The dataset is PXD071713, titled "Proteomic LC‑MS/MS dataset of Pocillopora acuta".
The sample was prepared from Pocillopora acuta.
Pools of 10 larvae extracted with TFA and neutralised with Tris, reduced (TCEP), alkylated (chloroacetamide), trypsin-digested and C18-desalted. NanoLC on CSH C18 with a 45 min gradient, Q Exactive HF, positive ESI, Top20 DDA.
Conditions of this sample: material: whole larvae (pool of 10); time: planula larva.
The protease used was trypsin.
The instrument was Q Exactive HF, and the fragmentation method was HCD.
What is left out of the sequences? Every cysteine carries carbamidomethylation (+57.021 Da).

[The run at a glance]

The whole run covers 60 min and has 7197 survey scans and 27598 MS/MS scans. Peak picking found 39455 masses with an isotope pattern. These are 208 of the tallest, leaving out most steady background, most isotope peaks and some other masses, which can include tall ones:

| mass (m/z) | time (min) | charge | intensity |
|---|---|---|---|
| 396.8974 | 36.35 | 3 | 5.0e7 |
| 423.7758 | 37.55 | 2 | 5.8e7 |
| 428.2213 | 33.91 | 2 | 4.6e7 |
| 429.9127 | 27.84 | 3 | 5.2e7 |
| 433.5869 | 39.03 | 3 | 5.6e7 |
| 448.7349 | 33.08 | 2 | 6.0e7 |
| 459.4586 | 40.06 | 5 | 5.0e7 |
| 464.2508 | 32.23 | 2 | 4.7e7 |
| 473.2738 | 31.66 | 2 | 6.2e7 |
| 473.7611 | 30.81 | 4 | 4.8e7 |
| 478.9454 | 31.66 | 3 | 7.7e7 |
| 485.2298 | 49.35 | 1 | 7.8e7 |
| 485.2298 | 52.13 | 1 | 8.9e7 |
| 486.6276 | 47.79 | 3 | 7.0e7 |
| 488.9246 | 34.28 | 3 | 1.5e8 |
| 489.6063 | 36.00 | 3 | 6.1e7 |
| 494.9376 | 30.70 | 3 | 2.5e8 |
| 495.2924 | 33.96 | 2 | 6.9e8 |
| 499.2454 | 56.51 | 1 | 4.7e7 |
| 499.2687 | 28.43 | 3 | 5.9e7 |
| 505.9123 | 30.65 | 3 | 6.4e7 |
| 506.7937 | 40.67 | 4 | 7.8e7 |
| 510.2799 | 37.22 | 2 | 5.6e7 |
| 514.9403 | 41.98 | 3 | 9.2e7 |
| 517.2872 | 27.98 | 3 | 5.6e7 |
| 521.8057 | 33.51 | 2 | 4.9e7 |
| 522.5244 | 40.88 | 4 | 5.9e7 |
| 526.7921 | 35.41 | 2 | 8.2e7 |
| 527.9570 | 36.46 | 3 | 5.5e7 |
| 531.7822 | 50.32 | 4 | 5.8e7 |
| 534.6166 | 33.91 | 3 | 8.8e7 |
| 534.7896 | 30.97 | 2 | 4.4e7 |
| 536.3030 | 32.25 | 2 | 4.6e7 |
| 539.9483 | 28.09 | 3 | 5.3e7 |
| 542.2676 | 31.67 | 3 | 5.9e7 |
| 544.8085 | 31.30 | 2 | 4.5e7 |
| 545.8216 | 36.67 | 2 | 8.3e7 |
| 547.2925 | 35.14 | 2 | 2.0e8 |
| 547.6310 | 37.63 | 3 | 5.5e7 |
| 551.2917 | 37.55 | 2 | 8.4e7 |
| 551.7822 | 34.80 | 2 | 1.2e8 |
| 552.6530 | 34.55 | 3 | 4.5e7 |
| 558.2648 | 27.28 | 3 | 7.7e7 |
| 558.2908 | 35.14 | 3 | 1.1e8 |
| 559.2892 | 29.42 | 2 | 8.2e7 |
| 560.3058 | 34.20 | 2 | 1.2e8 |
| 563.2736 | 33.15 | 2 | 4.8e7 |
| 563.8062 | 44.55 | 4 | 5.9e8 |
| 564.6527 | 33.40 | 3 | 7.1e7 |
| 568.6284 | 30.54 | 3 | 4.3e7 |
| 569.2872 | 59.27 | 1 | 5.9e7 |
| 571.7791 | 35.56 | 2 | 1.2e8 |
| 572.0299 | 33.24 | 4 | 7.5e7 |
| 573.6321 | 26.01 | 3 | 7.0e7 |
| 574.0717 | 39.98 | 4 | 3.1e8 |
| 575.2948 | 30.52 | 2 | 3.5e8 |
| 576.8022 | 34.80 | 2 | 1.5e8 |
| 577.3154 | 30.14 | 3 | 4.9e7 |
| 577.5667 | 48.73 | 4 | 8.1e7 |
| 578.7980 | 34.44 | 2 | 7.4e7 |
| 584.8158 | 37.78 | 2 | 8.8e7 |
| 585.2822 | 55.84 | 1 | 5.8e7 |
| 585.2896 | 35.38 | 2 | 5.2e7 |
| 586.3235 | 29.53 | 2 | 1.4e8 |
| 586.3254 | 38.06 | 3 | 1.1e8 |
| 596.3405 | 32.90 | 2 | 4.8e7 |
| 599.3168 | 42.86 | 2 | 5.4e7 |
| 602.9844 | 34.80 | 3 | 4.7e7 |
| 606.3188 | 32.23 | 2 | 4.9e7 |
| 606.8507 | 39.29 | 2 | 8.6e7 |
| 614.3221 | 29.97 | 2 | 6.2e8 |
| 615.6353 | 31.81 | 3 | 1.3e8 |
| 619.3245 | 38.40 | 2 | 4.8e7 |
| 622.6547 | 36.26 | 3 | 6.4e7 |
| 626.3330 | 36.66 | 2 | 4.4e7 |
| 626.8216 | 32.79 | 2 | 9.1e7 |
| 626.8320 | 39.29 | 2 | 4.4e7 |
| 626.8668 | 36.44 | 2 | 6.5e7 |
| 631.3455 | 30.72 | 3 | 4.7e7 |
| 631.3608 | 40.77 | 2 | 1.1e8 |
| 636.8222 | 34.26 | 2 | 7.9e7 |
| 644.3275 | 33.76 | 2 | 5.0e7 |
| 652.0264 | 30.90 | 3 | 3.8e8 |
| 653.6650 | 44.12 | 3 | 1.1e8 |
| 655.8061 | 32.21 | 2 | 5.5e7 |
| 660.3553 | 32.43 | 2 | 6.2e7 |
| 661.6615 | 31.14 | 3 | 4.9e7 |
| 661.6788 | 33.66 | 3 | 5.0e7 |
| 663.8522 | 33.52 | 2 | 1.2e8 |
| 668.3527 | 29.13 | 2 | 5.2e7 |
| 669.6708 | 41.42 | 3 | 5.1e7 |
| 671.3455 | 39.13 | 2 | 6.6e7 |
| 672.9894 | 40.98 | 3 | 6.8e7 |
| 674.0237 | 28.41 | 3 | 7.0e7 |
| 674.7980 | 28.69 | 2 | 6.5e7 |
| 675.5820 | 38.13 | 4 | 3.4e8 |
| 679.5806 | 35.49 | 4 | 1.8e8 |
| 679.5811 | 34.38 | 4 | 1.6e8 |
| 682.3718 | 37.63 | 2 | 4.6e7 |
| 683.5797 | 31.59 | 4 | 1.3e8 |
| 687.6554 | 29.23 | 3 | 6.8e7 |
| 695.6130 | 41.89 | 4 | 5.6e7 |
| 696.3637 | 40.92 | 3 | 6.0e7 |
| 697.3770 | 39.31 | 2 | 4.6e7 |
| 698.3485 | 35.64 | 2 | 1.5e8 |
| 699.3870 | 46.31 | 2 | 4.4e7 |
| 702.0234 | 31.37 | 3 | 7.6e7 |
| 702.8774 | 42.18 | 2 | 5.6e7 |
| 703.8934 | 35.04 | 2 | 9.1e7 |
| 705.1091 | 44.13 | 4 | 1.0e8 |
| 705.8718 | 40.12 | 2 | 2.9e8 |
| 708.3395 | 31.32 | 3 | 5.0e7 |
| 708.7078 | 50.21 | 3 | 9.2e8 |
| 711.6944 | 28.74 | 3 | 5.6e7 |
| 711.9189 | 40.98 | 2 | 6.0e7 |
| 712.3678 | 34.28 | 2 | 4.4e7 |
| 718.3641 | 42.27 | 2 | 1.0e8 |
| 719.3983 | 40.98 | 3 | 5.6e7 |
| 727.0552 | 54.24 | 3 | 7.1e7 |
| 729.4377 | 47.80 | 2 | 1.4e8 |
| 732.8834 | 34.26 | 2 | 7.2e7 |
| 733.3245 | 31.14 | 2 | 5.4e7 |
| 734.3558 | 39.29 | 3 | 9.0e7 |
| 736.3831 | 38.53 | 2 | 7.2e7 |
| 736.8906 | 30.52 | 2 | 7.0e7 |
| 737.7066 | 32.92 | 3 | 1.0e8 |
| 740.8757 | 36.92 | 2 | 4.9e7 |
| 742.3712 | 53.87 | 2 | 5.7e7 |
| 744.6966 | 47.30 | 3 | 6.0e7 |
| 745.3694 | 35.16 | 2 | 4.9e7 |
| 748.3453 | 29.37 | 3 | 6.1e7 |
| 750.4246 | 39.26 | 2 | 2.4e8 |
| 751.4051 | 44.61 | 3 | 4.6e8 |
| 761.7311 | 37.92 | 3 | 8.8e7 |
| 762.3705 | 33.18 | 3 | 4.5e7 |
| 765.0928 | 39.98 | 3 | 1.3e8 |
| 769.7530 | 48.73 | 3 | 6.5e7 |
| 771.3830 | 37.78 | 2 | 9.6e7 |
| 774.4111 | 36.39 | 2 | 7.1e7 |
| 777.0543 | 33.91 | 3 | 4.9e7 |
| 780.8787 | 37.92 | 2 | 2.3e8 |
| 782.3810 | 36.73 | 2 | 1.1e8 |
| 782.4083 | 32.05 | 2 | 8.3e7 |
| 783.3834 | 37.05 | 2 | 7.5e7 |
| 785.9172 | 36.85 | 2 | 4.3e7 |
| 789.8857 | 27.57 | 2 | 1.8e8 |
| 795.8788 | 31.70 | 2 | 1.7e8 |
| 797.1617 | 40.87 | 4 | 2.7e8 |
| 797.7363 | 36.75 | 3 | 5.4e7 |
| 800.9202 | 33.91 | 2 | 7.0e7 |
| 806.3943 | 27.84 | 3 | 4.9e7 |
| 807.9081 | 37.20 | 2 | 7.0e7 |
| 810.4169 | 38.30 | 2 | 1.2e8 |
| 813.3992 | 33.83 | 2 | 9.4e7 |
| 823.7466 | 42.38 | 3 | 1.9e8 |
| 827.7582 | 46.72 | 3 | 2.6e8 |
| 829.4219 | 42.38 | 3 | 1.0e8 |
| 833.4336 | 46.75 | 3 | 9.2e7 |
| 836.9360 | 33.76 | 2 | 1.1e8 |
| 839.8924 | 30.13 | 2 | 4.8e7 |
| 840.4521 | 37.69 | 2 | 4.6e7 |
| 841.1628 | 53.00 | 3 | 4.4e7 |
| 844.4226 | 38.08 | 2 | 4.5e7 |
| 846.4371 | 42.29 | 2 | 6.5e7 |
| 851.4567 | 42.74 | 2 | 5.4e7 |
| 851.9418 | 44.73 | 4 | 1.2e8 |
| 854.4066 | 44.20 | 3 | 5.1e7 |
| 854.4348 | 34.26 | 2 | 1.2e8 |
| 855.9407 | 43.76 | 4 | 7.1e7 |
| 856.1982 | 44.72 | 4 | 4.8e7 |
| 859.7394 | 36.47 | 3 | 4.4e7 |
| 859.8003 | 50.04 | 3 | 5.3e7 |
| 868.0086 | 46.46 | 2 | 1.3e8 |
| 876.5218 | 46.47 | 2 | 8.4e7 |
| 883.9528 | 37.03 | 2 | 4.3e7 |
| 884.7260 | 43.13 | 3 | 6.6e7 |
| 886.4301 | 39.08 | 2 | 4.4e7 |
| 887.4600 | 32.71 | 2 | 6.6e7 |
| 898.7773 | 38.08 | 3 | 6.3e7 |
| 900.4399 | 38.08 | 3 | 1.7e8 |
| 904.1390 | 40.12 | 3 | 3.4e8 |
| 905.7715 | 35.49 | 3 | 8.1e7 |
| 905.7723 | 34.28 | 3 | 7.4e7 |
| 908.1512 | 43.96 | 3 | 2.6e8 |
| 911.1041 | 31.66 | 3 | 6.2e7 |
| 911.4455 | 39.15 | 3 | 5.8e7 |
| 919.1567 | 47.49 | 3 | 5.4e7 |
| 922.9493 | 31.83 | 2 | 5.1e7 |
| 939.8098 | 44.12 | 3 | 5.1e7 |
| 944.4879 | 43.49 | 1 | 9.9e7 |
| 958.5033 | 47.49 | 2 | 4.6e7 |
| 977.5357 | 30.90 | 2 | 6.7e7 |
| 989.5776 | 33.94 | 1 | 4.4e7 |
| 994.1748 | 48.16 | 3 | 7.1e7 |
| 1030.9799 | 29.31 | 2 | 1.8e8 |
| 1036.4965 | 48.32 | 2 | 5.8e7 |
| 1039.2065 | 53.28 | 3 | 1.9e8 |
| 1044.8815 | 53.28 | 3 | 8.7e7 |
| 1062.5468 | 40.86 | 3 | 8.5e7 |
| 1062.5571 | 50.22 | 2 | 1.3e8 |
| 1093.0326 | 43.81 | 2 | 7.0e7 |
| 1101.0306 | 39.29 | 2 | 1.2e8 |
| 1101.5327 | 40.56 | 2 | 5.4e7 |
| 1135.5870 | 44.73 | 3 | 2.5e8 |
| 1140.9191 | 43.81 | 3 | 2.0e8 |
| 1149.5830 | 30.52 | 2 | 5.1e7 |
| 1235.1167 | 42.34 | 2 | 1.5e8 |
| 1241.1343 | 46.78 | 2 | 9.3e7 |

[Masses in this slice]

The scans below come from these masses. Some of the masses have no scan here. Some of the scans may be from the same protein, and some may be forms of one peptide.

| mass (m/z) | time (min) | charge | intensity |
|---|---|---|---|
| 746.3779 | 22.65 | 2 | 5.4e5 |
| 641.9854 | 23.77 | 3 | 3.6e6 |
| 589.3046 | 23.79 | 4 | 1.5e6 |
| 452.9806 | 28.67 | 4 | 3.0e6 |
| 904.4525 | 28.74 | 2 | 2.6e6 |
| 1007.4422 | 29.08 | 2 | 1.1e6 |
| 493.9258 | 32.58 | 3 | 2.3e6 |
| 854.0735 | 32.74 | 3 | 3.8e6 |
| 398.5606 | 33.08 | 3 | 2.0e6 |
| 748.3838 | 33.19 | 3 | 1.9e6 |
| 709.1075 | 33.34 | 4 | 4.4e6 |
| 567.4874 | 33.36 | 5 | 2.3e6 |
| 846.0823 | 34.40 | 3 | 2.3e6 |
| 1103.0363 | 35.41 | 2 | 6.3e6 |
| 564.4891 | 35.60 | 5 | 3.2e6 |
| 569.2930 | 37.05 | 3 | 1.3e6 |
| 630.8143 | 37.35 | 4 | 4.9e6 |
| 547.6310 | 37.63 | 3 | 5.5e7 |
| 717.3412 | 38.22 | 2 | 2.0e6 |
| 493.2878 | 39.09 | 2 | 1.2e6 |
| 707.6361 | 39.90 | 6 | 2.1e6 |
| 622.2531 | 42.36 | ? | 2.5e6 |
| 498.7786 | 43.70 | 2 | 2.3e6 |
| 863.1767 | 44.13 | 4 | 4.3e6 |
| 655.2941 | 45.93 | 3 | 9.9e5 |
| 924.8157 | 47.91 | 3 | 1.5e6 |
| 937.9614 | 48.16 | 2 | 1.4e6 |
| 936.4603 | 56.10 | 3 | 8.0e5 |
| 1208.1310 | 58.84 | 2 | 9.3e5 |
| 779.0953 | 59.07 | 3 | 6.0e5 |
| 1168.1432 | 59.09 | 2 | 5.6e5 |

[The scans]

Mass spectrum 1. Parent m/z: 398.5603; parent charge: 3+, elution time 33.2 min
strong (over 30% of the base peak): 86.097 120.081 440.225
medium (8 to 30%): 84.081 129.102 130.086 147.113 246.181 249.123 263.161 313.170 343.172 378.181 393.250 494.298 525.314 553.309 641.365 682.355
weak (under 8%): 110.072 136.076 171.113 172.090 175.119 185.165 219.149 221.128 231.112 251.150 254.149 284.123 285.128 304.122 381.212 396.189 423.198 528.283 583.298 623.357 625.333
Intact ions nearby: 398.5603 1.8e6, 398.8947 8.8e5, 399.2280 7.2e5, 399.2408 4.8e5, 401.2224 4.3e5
Plausible peptides: {"ARDPLFTFVK": "99%"}
Protein: Uridylate-specific endoribonuclease (PMEA_00004045, A0AAU9WE99, Pocillopora meandrina)
Annotated peaks:
mz,ion
84.081,immonium K-NH3
86.097,immonium L/I
120.081,immonium F
129.102,y1-H2O
130.086,y1-NH3
147.113,y1
172.090,b3²⁺
221.128,FT-CO internal
231.112,FT-H2O internal
246.181,y2
249.123,FT internal
343.172,b3
378.181,FTF-H2O internal
393.250,y3
396.189,FTF internal
423.198,b4-NH3
440.225,b4
494.298,y4
525.314,a5
553.309,b5
623.357,y5-H2O
641.365,y5

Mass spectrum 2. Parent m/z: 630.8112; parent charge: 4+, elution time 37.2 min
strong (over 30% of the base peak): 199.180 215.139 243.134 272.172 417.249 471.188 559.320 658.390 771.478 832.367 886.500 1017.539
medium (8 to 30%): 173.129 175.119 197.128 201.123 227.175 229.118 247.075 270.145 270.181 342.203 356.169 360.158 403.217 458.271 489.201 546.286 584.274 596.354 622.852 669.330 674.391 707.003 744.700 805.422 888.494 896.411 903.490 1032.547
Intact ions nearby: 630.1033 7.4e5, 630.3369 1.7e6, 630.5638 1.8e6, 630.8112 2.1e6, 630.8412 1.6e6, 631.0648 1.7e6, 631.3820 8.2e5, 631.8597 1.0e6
Plausible peptides: {"SSILLDVKPWDDETDMKELER with an M+1 precursor": "45%", "SSIILDVKPWDDETDMKELER with an M+1 precursor": "45%"}
Protein: Elongation factor 1-beta (pdam_00004461, A0A3M6URP3, Pocillopora damicornis)
Annotated peaks for the first candidate:
mz,ion
175.119,y1
270.145,b3-H2O
342.203,LLD internal
403.217,y6²⁺
417.249,y3
546.286,y4
674.391,y5
707.003,y17³⁺
744.700,y18³⁺
805.422,y6
832.367,y13²⁺
896.411,y14²⁺

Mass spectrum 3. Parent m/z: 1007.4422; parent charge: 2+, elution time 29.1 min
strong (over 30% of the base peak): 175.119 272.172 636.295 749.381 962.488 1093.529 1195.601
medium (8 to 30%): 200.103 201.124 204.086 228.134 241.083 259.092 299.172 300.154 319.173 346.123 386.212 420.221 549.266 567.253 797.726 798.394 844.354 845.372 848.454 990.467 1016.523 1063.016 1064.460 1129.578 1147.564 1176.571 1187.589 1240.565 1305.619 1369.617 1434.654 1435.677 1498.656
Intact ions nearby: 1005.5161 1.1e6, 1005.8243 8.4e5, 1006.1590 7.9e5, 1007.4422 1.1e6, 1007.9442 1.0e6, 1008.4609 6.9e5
Plausible peptides: {"ADLSEEEM(ox)MNVISETSGR": "98%"}
Protein: Coactosin-like protein (pdam_00023322, A0A3M6T500, Pocillopora damicornis)
Annotated peaks:
mz,ion
175.119,y1
201.124,LS internal
241.083,EE-H2O internal
259.092,EE internal
300.154,b3
319.173,y3
346.123,SEE internal
420.221,y4
549.266,y5
636.295,y6
749.381,y7
848.454,y8
962.488,y9
1093.529,y10
1176.571,y11-CH4SO
1240.565,y11
1305.619,y12-CH4SO
1369.617,y12
1434.654,y13-CH4SO
1498.656,y13

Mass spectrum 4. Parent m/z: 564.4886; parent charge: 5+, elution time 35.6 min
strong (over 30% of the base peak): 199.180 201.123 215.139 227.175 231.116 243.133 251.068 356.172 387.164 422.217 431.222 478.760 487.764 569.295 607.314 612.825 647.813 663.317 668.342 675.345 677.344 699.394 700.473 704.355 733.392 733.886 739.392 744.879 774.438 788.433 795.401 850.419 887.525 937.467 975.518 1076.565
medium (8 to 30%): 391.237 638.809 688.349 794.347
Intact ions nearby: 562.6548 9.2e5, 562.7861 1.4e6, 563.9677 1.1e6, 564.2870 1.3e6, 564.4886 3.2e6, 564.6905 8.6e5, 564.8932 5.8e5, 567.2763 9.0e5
Plausible peptides: {"AFHPAHVTIYATTLEDLSEKDIMSK with an M+1 precursor": "90%"}
Protein: Coactosin-like protein (pdam_00023322, A0A3M6T500, Pocillopora damicornis)
Annotated peaks:
mz,ion
356.172,b3
422.217,b8-H2O²⁺
431.222,b8²⁺
478.760,b9-H2O²⁺
487.764,b9²⁺
569.295,b10²⁺
638.809,y11-H2O²⁺
647.813,y11²⁺
704.355,y12²⁺
937.467,y8

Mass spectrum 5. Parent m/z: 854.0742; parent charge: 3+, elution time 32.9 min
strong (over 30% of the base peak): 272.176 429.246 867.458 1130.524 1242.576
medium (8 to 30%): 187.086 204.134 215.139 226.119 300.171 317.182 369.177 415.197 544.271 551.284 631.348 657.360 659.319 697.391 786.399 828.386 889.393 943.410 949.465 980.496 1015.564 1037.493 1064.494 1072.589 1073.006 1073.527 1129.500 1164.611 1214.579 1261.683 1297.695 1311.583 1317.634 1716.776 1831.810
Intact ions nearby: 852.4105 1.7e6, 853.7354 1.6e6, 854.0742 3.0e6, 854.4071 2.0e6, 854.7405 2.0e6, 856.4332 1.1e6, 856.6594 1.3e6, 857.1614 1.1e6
Plausible peptides: {"LWDADENRLEPGVDYEIDPQGK with an M+1 precursor": "99%"}
Protein: Uridylate-specific endoribonuclease (PMEA_00004045, A0AAU9WE99, Pocillopora meandrina)
Annotated peaks:
mz,ion
204.134,y2
226.119,PQ internal
272.176,a2
300.171,b2
369.177,PGVD internal
415.197,b3
429.246,y4
544.271,y5
657.360,y6
659.319,y12²⁺
786.399,y7
943.410,b16-NH3²⁺
949.465,y8
1037.493,y18²⁺
1064.494,y9
1073.006,y19²⁺
1130.524,y20²⁺
1214.579,a10
1242.576,b10
1317.634,y12

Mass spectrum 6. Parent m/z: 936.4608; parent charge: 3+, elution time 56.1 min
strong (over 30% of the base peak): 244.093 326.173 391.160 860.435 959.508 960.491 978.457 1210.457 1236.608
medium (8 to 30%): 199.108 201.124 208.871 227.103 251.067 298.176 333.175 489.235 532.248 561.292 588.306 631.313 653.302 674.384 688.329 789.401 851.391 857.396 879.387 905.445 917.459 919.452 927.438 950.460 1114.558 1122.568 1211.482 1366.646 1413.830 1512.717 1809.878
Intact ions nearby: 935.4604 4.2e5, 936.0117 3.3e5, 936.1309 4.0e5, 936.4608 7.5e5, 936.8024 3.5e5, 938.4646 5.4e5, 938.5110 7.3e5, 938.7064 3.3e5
Plausible peptides: {"GQVILDLGCGTGELSAYLSELVGQDGR": "60%", "KTTSLEEAVTKLADSTGAQNMPSNEGK": "15%"}
Protein: Methyltransferase domain-containing protein (PMEA_00022370, A0AAU9XEI0, Pocillopora meandrina), if the peptide is right
Annotated peaks for the first candidate:
mz,ion
532.248,y5
631.313,y6
917.459,y18-H2O²⁺
960.491,y9
1114.558,b11
1236.608,y11

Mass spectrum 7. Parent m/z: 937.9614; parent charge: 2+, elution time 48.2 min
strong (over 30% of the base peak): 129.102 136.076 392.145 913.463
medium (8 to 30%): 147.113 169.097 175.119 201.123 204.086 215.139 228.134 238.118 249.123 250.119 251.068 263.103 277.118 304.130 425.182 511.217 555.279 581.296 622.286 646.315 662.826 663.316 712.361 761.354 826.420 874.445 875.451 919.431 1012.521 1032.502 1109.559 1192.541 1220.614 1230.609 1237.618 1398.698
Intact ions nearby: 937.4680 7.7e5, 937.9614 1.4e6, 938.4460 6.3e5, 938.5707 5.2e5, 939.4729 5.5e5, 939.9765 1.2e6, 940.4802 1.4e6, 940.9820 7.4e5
Plausible peptides: {"FEDFVQSMDIAAFNKI": "45%"}
Protein: Elongation factor 1-beta (pdam_00004461, A0A3M6URP3, Pocillopora damicornis), if the peptide is right
Annotated peaks:
mz,ion
249.123,a2
277.118,b2
392.145,b3
555.279,y10²⁺
1109.559,y10
1220.614,y11-NH3
1237.618,y11

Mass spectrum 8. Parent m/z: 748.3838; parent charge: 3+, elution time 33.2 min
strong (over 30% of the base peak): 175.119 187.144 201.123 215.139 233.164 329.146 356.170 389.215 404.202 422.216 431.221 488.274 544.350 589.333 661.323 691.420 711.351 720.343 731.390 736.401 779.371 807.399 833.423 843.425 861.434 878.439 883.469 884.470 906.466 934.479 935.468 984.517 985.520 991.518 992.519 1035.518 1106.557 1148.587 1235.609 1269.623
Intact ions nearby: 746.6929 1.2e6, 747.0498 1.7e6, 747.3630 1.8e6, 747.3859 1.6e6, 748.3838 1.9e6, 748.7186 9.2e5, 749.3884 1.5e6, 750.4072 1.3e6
Plausible peptides: {"AFHPAHVTIYATTLEDLSEK": "90%"}
Protein: Coactosin-like protein (pdam_00023322, A0A3M6T500, Pocillopora damicornis)
Annotated peaks:
mz,ion
356.170,b3
422.216,b8-H2O²⁺
431.221,b8²⁺
661.323,b6
720.343,y6
833.423,y7
843.425,b8-H2O
861.434,b8
934.479,y8
935.468,y17-H2O²⁺
1035.518,y9
1106.557,y10
1269.623,y11

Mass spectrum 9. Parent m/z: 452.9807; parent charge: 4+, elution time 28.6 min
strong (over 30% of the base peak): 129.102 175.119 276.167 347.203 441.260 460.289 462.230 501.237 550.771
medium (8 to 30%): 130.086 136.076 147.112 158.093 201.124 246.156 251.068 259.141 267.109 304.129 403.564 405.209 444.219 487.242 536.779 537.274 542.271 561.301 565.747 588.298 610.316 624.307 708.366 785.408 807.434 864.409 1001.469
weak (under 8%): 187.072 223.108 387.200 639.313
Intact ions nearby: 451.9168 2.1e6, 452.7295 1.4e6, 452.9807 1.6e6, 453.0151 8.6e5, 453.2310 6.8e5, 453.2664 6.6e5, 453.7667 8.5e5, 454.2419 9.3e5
Plausible peptides: {"KLDSSGFEHVFVGETR with an M+1 precursor": "99%"}
Protein: Uridylate-specific endoribonuclease (PMEA_00004045, A0AAU9WE99, Pocillopora meandrina)
Annotated peaks:
mz,ion
158.093,y1-NH3
175.119,y1
187.072,GE internal
223.108,y4-NH3²⁺
259.141,y2-NH3
267.109,EH internal
276.167,y2
387.200,y3-H2O
405.209,y3
444.219,y4-H2O
462.230,y4
501.237,b9²⁺
537.274,y9²⁺
550.771,b10²⁺
561.301,y5
588.298,b6
624.307,b11²⁺
639.313,y11²⁺
708.366,y6
807.434,y7
864.409,b8
1001.469,b9

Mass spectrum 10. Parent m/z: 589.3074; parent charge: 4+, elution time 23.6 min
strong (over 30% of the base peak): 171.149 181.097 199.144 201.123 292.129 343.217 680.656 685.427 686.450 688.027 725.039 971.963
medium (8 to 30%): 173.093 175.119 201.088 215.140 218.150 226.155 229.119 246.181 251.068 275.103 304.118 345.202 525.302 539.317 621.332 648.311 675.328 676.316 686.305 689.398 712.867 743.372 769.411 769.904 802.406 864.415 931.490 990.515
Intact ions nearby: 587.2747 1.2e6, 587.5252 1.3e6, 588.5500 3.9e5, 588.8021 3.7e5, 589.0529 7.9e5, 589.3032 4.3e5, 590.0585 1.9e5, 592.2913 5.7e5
Plausible peptides: {"VVLPSQQDIHDESVDSRAEVK with an M+3 precursor": "80%"}
Protein: Uncharacterized protein (pdam_00022020, A0A3M6TEY5, Pocillopora damicornis), if the peptide is right
Annotated peaks:
mz,ion
171.149,a2
199.144,b2
246.181,y2
345.202,y6²⁺
648.311,y17³⁺
680.656,y18³⁺
689.398,y6
864.415,y15²⁺
971.963,y17²⁺
990.515,y9

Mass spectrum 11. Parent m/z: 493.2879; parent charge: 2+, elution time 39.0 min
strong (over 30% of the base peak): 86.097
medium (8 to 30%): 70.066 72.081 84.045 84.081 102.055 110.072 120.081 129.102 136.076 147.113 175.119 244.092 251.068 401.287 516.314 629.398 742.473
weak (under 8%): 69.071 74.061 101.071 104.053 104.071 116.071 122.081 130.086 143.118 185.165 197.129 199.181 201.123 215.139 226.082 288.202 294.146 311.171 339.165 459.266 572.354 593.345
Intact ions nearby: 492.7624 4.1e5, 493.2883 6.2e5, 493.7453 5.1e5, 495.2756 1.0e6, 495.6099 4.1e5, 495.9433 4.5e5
Plausible peptides: {"ENIIDILR": "99%"}
Protein: N(6)-L-threonylcarbamoyladenine synthase (pdam_00017662, A0A3M6THP8, Pocillopora damicornis)
Annotated peaks:
mz,ion
84.045,immonium E-H2O
86.097,immonium L/I
102.055,a1
175.119,y1
226.082,b2-H2O
244.092,b2
288.202,y2
339.165,b3-H2O
401.287,y3
516.314,y4
629.398,y5
742.473,y6

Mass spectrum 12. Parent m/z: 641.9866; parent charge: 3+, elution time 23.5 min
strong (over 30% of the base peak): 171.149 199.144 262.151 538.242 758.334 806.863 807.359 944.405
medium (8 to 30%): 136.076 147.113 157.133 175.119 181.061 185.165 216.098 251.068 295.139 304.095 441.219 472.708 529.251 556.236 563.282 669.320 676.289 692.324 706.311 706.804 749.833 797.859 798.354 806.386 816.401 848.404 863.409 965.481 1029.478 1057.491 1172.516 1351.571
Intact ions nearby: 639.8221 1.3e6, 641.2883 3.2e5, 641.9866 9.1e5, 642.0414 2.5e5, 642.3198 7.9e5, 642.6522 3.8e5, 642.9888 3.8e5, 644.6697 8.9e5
Plausible peptides: {"VVLPSQQDIHDESVDSR": "99%"}
Protein: Uncharacterized protein (pdam_00022020, A0A3M6TEY5, Pocillopora damicornis)
Annotated peaks:
mz,ion
171.149,a2
175.119,y1
199.144,b2
216.098,SQ internal
262.151,y2
472.708,y8²⁺
529.251,y9²⁺
538.242,y14³⁺
556.236,PSQQD internal
563.282,y5
669.320,PSQQDI internal
692.324,y6
706.311,y12-NH3²⁺
749.833,y13-NH3²⁺
758.334,y13²⁺
797.859,y14-H2O²⁺
798.354,y14-NH3²⁺
806.863,y14²⁺
807.359,y7
863.409,y15²⁺
944.405,y8
1057.491,y9
1172.516,y10

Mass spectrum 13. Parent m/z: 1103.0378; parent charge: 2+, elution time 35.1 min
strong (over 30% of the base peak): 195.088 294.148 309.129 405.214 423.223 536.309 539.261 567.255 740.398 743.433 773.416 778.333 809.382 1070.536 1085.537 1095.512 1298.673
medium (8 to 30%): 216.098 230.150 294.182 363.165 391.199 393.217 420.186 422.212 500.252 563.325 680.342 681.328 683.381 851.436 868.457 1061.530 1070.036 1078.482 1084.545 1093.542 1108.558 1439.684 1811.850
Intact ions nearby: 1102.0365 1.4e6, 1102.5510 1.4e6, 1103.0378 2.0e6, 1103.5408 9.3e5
Plausible peptides: {"TNPDPAAVTFLEQANEGGM(ox)VK": "60%"}
Protein: Cytochrome b561 domain-containing protein (PMEA_00023945, A0AAU9XIE9, Pocillopora meandrina), if the peptide is right
Annotated peaks:
mz,ion
216.098,b2
393.217,y3
1078.482,y10
1439.684,y13
Apparently also in the isolation window: KFDTNGDGFITSDELGLVM(ox)K, 2+, precursor 1102.03. Ions: y2 294.148, b3 391.199, y5 563.325, b7 778.333, b10 1095.512, y10 1108.558

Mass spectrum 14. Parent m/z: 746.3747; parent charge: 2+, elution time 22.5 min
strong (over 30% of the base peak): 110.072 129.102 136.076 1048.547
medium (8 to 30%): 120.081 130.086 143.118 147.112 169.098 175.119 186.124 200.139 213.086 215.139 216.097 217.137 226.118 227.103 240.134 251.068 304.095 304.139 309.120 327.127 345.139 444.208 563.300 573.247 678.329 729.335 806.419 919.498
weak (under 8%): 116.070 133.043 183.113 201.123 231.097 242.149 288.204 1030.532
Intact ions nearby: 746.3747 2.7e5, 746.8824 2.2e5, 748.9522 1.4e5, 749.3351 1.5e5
Plausible peptides: {"(ac)-STNVEIKDESSLK": "90%"}
Protein: Coactosin-like protein (pdam_00023322, A0A3M6T500, Pocillopora damicornis)
Annotated peaks:
mz,ion
129.102,y1-H2O
130.086,y1-NH3
147.112,y1
213.086,b2-H2O
231.097,b2
327.127,b3-H2O
345.139,b3
444.208,b4
563.300,y5
573.247,b5
678.329,y6
806.419,y7
919.498,y8
1030.532,y9-H2O
1048.547,y9

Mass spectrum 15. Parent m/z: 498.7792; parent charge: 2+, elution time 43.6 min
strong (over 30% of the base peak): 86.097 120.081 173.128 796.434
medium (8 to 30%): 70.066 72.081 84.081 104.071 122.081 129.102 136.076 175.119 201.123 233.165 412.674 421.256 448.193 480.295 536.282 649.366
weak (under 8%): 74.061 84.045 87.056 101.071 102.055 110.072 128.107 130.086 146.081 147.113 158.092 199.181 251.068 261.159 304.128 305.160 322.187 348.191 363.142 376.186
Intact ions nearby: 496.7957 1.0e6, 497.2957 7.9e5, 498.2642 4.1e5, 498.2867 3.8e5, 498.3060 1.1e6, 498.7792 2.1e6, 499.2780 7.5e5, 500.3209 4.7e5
Plausible peptides: {"SIFLDVFR": "99%"}
Protein: EF-hand domain-containing protein (pdam_00002428, A0A3M6UST0, Pocillopora damicornis)
Annotated peaks:
mz,ion
72.081,immonium V
86.097,immonium L/I
120.081,immonium F
158.092,y1-NH3
173.128,a2
175.119,y1
201.123,b2
233.165,IF-CO internal
261.159,IF internal
305.160,y2-NH3
322.187,y2
348.191,b3
376.186,FLD internal
421.256,y3
536.282,y4
649.366,y5
796.434,y6

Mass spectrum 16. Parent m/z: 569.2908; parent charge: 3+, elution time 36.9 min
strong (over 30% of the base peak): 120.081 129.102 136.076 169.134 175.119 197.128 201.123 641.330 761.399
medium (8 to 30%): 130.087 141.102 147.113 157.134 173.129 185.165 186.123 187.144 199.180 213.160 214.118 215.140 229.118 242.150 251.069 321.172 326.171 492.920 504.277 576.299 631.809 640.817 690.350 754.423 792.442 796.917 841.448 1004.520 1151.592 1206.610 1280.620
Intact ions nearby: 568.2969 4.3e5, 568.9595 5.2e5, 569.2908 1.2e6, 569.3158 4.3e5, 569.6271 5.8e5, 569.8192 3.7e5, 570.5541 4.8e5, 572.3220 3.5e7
Plausible peptides: unidentified

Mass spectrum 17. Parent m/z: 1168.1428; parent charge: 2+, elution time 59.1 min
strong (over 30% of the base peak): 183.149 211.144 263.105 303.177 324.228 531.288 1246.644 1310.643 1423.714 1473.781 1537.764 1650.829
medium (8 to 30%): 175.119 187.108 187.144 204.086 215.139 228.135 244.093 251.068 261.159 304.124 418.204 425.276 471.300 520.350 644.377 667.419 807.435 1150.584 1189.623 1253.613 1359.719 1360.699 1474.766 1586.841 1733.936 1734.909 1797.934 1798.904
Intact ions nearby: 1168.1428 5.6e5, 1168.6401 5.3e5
Plausible peptides: {"TLPILFLNLGGEM(ox)LYILDQR": "99%"}
Protein: Protein OSCP1 (pdam_00010175, A0A3M6UP08, Pocillopora damicornis)
Annotated peaks:
mz,ion
175.119,y1
183.149,LP-CO internal
187.144,a2
211.144,LP internal
215.139,b2
228.135,LN internal
244.093,DQ internal
261.159,LF internal
303.177,y2
324.228,LPI internal
418.204,y3
425.276,b4
520.350,b5-H2O
531.288,y4
644.377,y5
667.419,b6-H2O
807.435,y6
1189.623,y10-CH4SO
1246.644,y11-CH4SO
1253.613,y10
1310.643,y11
1359.719,y12-CH4SO
1423.714,y12
1537.764,y13
1797.934,y15

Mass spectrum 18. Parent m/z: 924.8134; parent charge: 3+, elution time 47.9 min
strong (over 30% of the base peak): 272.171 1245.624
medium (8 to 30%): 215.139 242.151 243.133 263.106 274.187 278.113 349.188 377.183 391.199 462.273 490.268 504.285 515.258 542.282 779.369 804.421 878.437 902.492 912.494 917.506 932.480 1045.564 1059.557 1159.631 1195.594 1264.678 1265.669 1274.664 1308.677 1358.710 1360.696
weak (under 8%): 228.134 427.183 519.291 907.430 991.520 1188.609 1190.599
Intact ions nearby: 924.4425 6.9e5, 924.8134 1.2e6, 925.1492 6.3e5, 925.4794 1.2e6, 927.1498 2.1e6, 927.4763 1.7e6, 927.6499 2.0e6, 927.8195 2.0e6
Plausible peptides: {"AQNSFQTPGAVAVNIDGSLTEAIVDVR": "60%"}
Protein: a variant or close relative of Coactosin-like protein (pdam_00023322, A0A3M6T500, Pocillopora damicornis), if the peptide is right
Annotated peaks:
mz,ion
274.187,y2
902.492,y8
912.494,y18-H2O²⁺
1159.631,y11
1274.664,y12

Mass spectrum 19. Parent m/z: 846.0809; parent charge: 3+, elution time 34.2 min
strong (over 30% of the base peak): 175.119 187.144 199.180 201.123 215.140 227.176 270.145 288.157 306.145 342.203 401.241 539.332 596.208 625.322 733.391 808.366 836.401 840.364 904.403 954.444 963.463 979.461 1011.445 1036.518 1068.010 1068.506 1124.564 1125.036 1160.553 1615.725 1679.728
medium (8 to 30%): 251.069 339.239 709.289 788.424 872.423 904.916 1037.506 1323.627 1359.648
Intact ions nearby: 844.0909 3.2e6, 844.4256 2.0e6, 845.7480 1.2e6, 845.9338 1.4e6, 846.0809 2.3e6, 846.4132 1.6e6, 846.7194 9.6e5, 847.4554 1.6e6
Plausible peptides: {"SSILLDVKPWDDETDM(ox)KELER with an M+1 precursor": "45%", "SSIILDVKPWDDETDM(ox)KELER with an M+1 precursor": "45%"}
Protein: Elongation factor 1-beta (pdam_00004461, A0A3M6URP3, Pocillopora damicornis)
Annotated peaks for the first candidate:
mz,ion
175.119,y1
270.145,b3-H2O
288.157,b3
342.203,LLD internal
401.241,b4
808.366,y13-CH4SO²⁺
840.364,y13²⁺
904.403,y14²⁺
979.461,y16-CH4SO²⁺
1011.445,y16²⁺
1037.506,y8
1068.010,y17²⁺
1068.506,y17²⁺ isotope
1124.564,y18²⁺
1615.725,y13-CH4SO
1679.728,y13

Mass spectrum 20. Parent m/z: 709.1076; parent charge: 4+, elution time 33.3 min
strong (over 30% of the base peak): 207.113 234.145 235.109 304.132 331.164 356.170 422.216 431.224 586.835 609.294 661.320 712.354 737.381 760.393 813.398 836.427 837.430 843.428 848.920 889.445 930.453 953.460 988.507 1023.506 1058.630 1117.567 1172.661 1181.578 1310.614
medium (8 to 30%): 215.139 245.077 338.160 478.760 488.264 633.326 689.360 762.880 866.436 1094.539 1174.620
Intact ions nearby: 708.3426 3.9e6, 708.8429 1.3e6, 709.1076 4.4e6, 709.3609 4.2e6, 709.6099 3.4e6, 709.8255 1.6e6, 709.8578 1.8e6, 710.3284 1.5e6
Against scan 8, this peptide measures about 590.27 Da heavier. Shared peaks include scan 8's b3, b6 and b8²⁺. Moved by the same mass: that scan's y6 to 1310.614 (y11 here).
Plausible peptides: {"AFHPAHVTIYATTLEDLSEKDIM(ox)SK": "99%"}
Protein: Coactosin-like protein (pdam_00023322, A0A3M6T500, Pocillopora damicornis)
Annotated peaks:
mz,ion
207.113,YA-CO internal
215.139,TI internal
234.145,y2
235.109,YA internal
245.077,ED internal
331.164,b6²⁺
338.160,b3-H2O
356.170,b3
422.216,b8-H2O²⁺
431.224,b8²⁺
478.760,b9-H2O²⁺
609.294,y5
633.326,a6
661.320,b6
712.354,y12²⁺
737.381,y6
760.393,b7
762.880,y13²⁺
813.398,y14²⁺
843.428,b8-H2O
848.920,y15²⁺
866.436,y7
930.453,y16²⁺
953.460,y8
1181.578,y10
1310.614,y11

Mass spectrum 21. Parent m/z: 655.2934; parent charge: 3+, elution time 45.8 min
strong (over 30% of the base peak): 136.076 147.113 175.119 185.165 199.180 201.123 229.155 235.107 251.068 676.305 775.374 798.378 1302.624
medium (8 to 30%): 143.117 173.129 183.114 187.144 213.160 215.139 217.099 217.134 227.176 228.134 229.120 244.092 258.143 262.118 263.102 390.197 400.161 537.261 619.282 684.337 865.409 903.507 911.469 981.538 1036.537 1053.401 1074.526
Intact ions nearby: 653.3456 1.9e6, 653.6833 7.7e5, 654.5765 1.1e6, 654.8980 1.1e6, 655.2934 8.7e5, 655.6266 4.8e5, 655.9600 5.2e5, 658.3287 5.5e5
Plausible peptides: {"FDFDHPMYLNFFNEK": "99%"}
Protein: Amine oxidase (pdam_00005957, A0A3M6TDQ5, Pocillopora damicornis)
Annotated peaks:
mz,ion
136.076,immonium Y
147.113,y1
235.107,a2
258.143,y2-H2O
263.102,b2
390.197,y3
400.161,FDH internal
537.261,y4
684.337,y5
798.378,y6
911.469,y7
1053.401,b8
1074.526,y8
1302.624,y10

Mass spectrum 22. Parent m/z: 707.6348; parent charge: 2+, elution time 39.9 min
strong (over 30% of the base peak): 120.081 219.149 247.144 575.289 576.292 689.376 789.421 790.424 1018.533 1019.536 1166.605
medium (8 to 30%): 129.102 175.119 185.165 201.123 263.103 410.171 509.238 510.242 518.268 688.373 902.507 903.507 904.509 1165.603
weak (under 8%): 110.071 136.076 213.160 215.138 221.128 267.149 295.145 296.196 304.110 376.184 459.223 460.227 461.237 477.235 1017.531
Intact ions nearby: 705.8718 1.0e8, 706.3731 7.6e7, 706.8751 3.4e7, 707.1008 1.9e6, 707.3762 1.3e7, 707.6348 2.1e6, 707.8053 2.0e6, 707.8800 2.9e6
Plausible peptides: unknown

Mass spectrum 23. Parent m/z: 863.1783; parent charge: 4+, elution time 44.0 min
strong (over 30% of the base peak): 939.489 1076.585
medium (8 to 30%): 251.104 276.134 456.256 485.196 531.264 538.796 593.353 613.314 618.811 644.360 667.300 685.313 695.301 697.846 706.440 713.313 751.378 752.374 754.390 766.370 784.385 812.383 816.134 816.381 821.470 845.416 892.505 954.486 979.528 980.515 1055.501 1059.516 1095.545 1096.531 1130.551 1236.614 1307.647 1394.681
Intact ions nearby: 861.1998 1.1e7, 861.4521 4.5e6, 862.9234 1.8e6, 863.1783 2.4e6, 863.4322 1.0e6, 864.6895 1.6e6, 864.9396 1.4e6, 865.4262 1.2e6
Plausible peptides: {"SYIEGYVPSQGDTVVFQALSACPSADLPHALR with an M+1 precursor": "85%"}
Protein: Elongation factor 1-beta (pdam_00004461, A0A3M6URP3, Pocillopora damicornis)
Annotated peaks:
mz,ion
251.104,b2
276.134,FQ internal
485.196,PSQGD internal
538.796,y10²⁺
593.353,y5
618.811,y11²⁺
695.301,b6-H2O
697.846,y13²⁺
706.440,y6
713.313,b6
754.390,y14²⁺
784.385,a7
812.383,b7
821.470,y7
845.416,y16-NH3²⁺
892.505,y8
979.528,y9
1076.585,y10
1236.614,y11
1307.647,y12
1394.681,y13

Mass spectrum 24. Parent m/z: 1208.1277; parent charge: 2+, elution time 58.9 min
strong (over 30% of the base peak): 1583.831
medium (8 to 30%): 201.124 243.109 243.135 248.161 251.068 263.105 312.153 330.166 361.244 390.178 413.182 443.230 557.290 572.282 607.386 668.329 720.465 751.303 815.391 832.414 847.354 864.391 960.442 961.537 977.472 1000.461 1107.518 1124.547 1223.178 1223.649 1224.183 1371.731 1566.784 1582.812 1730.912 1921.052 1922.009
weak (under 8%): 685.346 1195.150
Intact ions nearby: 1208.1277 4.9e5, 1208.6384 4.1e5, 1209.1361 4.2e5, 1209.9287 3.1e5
Plausible peptides: {"LESLNQFPDFNNYLIFVLTK": "90%"}
Protein: Importin N-terminal domain-containing protein (pdam_00013158, A0A3M6UKZ4, Pocillopora damicornis)
Annotated peaks:
mz,ion
201.124,SL internal
243.109,NQ internal
243.135,b2
248.161,y2
312.153,b3-H2O
330.166,b3
361.244,y3
390.178,NQF internal
557.290,b5
607.386,y5
668.329,b6-NH3
685.346,b6
720.465,y6
751.303,PDFNNY internal
815.391,b7-NH3
832.414,b7
1583.831,y13
1730.912,y14

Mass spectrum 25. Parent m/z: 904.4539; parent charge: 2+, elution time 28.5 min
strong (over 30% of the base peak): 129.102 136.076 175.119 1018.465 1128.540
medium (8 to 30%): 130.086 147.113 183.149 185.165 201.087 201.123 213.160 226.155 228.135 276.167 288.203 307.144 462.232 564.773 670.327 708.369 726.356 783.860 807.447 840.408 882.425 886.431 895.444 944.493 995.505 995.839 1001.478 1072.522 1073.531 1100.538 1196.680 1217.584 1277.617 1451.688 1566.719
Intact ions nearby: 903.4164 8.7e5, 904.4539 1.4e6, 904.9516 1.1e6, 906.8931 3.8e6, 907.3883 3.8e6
Plausible peptides: {"KLDSSGFEHVFVGETR": "99%"}
Protein: Uridylate-specific endoribonuclease (PMEA_00004045, A0AAU9WE99, Pocillopora meandrina)
Annotated peaks:
mz,ion
175.119,y1
276.167,y2
462.232,y4
708.369,y6
726.356,y13²⁺
783.860,y14²⁺
807.447,y7
840.408,y15²⁺
895.444,precursor-H2O²⁺
944.493,y8
1001.478,b9
1073.531,y9
1100.538,b10
1277.617,y11
1451.688,y13
1566.719,y14

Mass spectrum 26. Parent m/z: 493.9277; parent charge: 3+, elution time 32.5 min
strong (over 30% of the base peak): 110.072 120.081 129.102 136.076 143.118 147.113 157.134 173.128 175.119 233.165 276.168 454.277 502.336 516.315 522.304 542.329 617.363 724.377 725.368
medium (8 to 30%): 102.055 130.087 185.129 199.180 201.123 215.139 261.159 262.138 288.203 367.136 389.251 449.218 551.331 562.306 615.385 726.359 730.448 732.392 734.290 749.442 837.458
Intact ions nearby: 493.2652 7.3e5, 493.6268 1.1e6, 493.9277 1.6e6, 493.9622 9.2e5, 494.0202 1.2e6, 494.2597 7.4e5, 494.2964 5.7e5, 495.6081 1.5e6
Plausible peptides: {"SGLEALNKYLEDK": "60%"}
Protein: Elongation factor 1-beta (pdam_00004461, A0A3M6URP3, Pocillopora damicornis), if the peptide is right
Annotated peaks:
mz,ion
102.055,immonium E
129.102,y1-H2O
130.087,y1-NH3
136.076,immonium Y
147.113,y1
262.138,y2

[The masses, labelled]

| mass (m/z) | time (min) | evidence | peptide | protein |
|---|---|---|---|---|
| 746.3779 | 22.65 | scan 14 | (ac)-STNVEIKDESSLK | Coactosin-like protein (A0A3M6T500) |
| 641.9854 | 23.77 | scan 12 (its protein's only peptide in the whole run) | VVLPSQQDIHDESVDSR | Uncharacterized protein (A0A3M6TEY5) (rests on one peptide) |
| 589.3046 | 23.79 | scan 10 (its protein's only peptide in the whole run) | VVLPSQQDIHDESVDSRAEVK with an M+3 precursor (uncertain) | Uncharacterized protein (A0A3M6TEY5), if the peptide is right (rests on one peptide) |
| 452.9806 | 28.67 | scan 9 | KLDSSGFEHVFVGETR with an M+1 precursor | Uridylate-specific endoribonuclease (A0AAU9WE99) |
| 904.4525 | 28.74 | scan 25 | KLDSSGFEHVFVGETR | Uridylate-specific endoribonuclease (A0AAU9WE99) |
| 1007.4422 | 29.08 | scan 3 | ADLSEEEM(ox)MNVISETSGR | Coactosin-like protein (A0A3M6T500) |
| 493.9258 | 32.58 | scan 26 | SGLEALNKYLEDK (uncertain) | Elongation factor 1-beta (A0A3M6URP3), if the peptide is right |
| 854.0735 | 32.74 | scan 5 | LWDADENRLEPGVDYEIDPQGK with an M+1 precursor | Uridylate-specific endoribonuclease (A0AAU9WE99) |
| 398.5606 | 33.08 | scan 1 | ARDPLFTFVK | Uridylate-specific endoribonuclease (A0AAU9WE99) |
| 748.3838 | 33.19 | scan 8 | AFHPAHVTIYATTLEDLSEK | Coactosin-like protein (A0A3M6T500) |
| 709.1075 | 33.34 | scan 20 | AFHPAHVTIYATTLEDLSEKDIM(ox)SK | Coactosin-like protein (A0A3M6T500) |
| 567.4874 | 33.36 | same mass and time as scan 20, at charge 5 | AFHPAHVTIYATTLEDLSEKDIM(ox)SK | Coactosin-like protein (A0A3M6T500) |
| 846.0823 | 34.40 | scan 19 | SSILLDVKPWDDETDM(ox)KELER with an M+1 precursor (I or L uncertain) | Elongation factor 1-beta (A0A3M6URP3) |
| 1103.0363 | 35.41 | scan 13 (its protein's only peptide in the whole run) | TNPDPAAVTFLEQANEGGM(ox)VK (uncertain) | Cytochrome b561 domain-containing protein (A0AAU9XIE9), if the peptide is right (rests on one peptide) |
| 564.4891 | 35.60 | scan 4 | AFHPAHVTIYATTLEDLSEKDIMSK with an M+1 precursor | Coactosin-like protein (A0A3M6T500) |
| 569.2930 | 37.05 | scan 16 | unknown | - |
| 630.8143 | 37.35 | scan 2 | SSILLDVKPWDDETDMKELER with an M+1 precursor (I or L uncertain) | Elongation factor 1-beta (A0A3M6URP3) |
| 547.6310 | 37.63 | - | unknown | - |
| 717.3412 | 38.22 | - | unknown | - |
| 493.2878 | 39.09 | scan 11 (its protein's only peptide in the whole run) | ENIIDILR | N(6)-L-threonylcarbamoyladenine synthase (A0A3M6THP8) (rests on one peptide) |
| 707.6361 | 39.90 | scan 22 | unknown | - |
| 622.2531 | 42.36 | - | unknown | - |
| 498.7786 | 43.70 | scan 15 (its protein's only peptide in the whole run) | SIFLDVFR | EF-hand domain-containing protein (A0A3M6UST0) (rests on one peptide) |
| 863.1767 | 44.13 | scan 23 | SYIEGYVPSQGDTVVFQALSACPSADLPHALR with an M+1 precursor | Elongation factor 1-beta (A0A3M6URP3) |
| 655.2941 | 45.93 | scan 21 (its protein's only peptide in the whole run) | FDFDHPMYLNFFNEK | Amine oxidase (A0A3M6TDQ5) (rests on one peptide) |
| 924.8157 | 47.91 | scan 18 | AQNSFQTPGAVAVNIDGSLTEAIVDVR (uncertain) | a variant or close relative of Coactosin-like protein (A0A3M6T500), if the peptide is right |
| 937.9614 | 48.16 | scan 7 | FEDFVQSMDIAAFNKI (only a guess) | Elongation factor 1-beta (A0A3M6URP3), if the peptide is right |
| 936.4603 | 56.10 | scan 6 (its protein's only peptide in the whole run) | GQVILDLGCGTGELSAYLSELVGQDGR (uncertain) | Methyltransferase domain-containing protein (A0AAU9XEI0), if the peptide is right (rests on one peptide) |
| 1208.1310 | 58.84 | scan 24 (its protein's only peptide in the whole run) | LESLNQFPDFNNYLIFVLTK | Importin N-terminal domain-containing protein (A0A3M6UKZ4) (rests on one peptide) |
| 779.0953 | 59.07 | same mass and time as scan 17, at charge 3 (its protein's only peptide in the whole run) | TLPILFLNLGGEM(ox)LYILDQR | Protein OSCP1 (A0A3M6UP08) (rests on one peptide) |
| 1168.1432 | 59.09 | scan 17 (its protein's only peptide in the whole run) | TLPILFLNLGGEM(ox)LYILDQR | Protein OSCP1 (A0A3M6UP08) (rests on one peptide) |

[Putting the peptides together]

- Scans 1, 5, 9 and 25: 3 peptides of Uridylate-specific endoribonuclease (PMEA_00004045, A0AAU9WE99, Pocillopora meandrina). These scans cover residues 15-36, 46-55 and 145-160 of its 267 residues.
- Scans 2, 19 and 23: 2 peptides of Elongation factor 1-beta (pdam_00004461, A0A3M6URP3, Pocillopora damicornis). These scans cover residues 23-54 and 138-158 of its 223 residues. Scans 7 and 26 may belong here too.
- Scans 3, 4, 8, 14 and 20: 4 peptides of Coactosin-like protein (pdam_00023322, A0A3M6T500, Pocillopora damicornis). These scans cover residues 2-14, 127-144 and 291-315 of its 327 residues. Scan 18 may belong here too.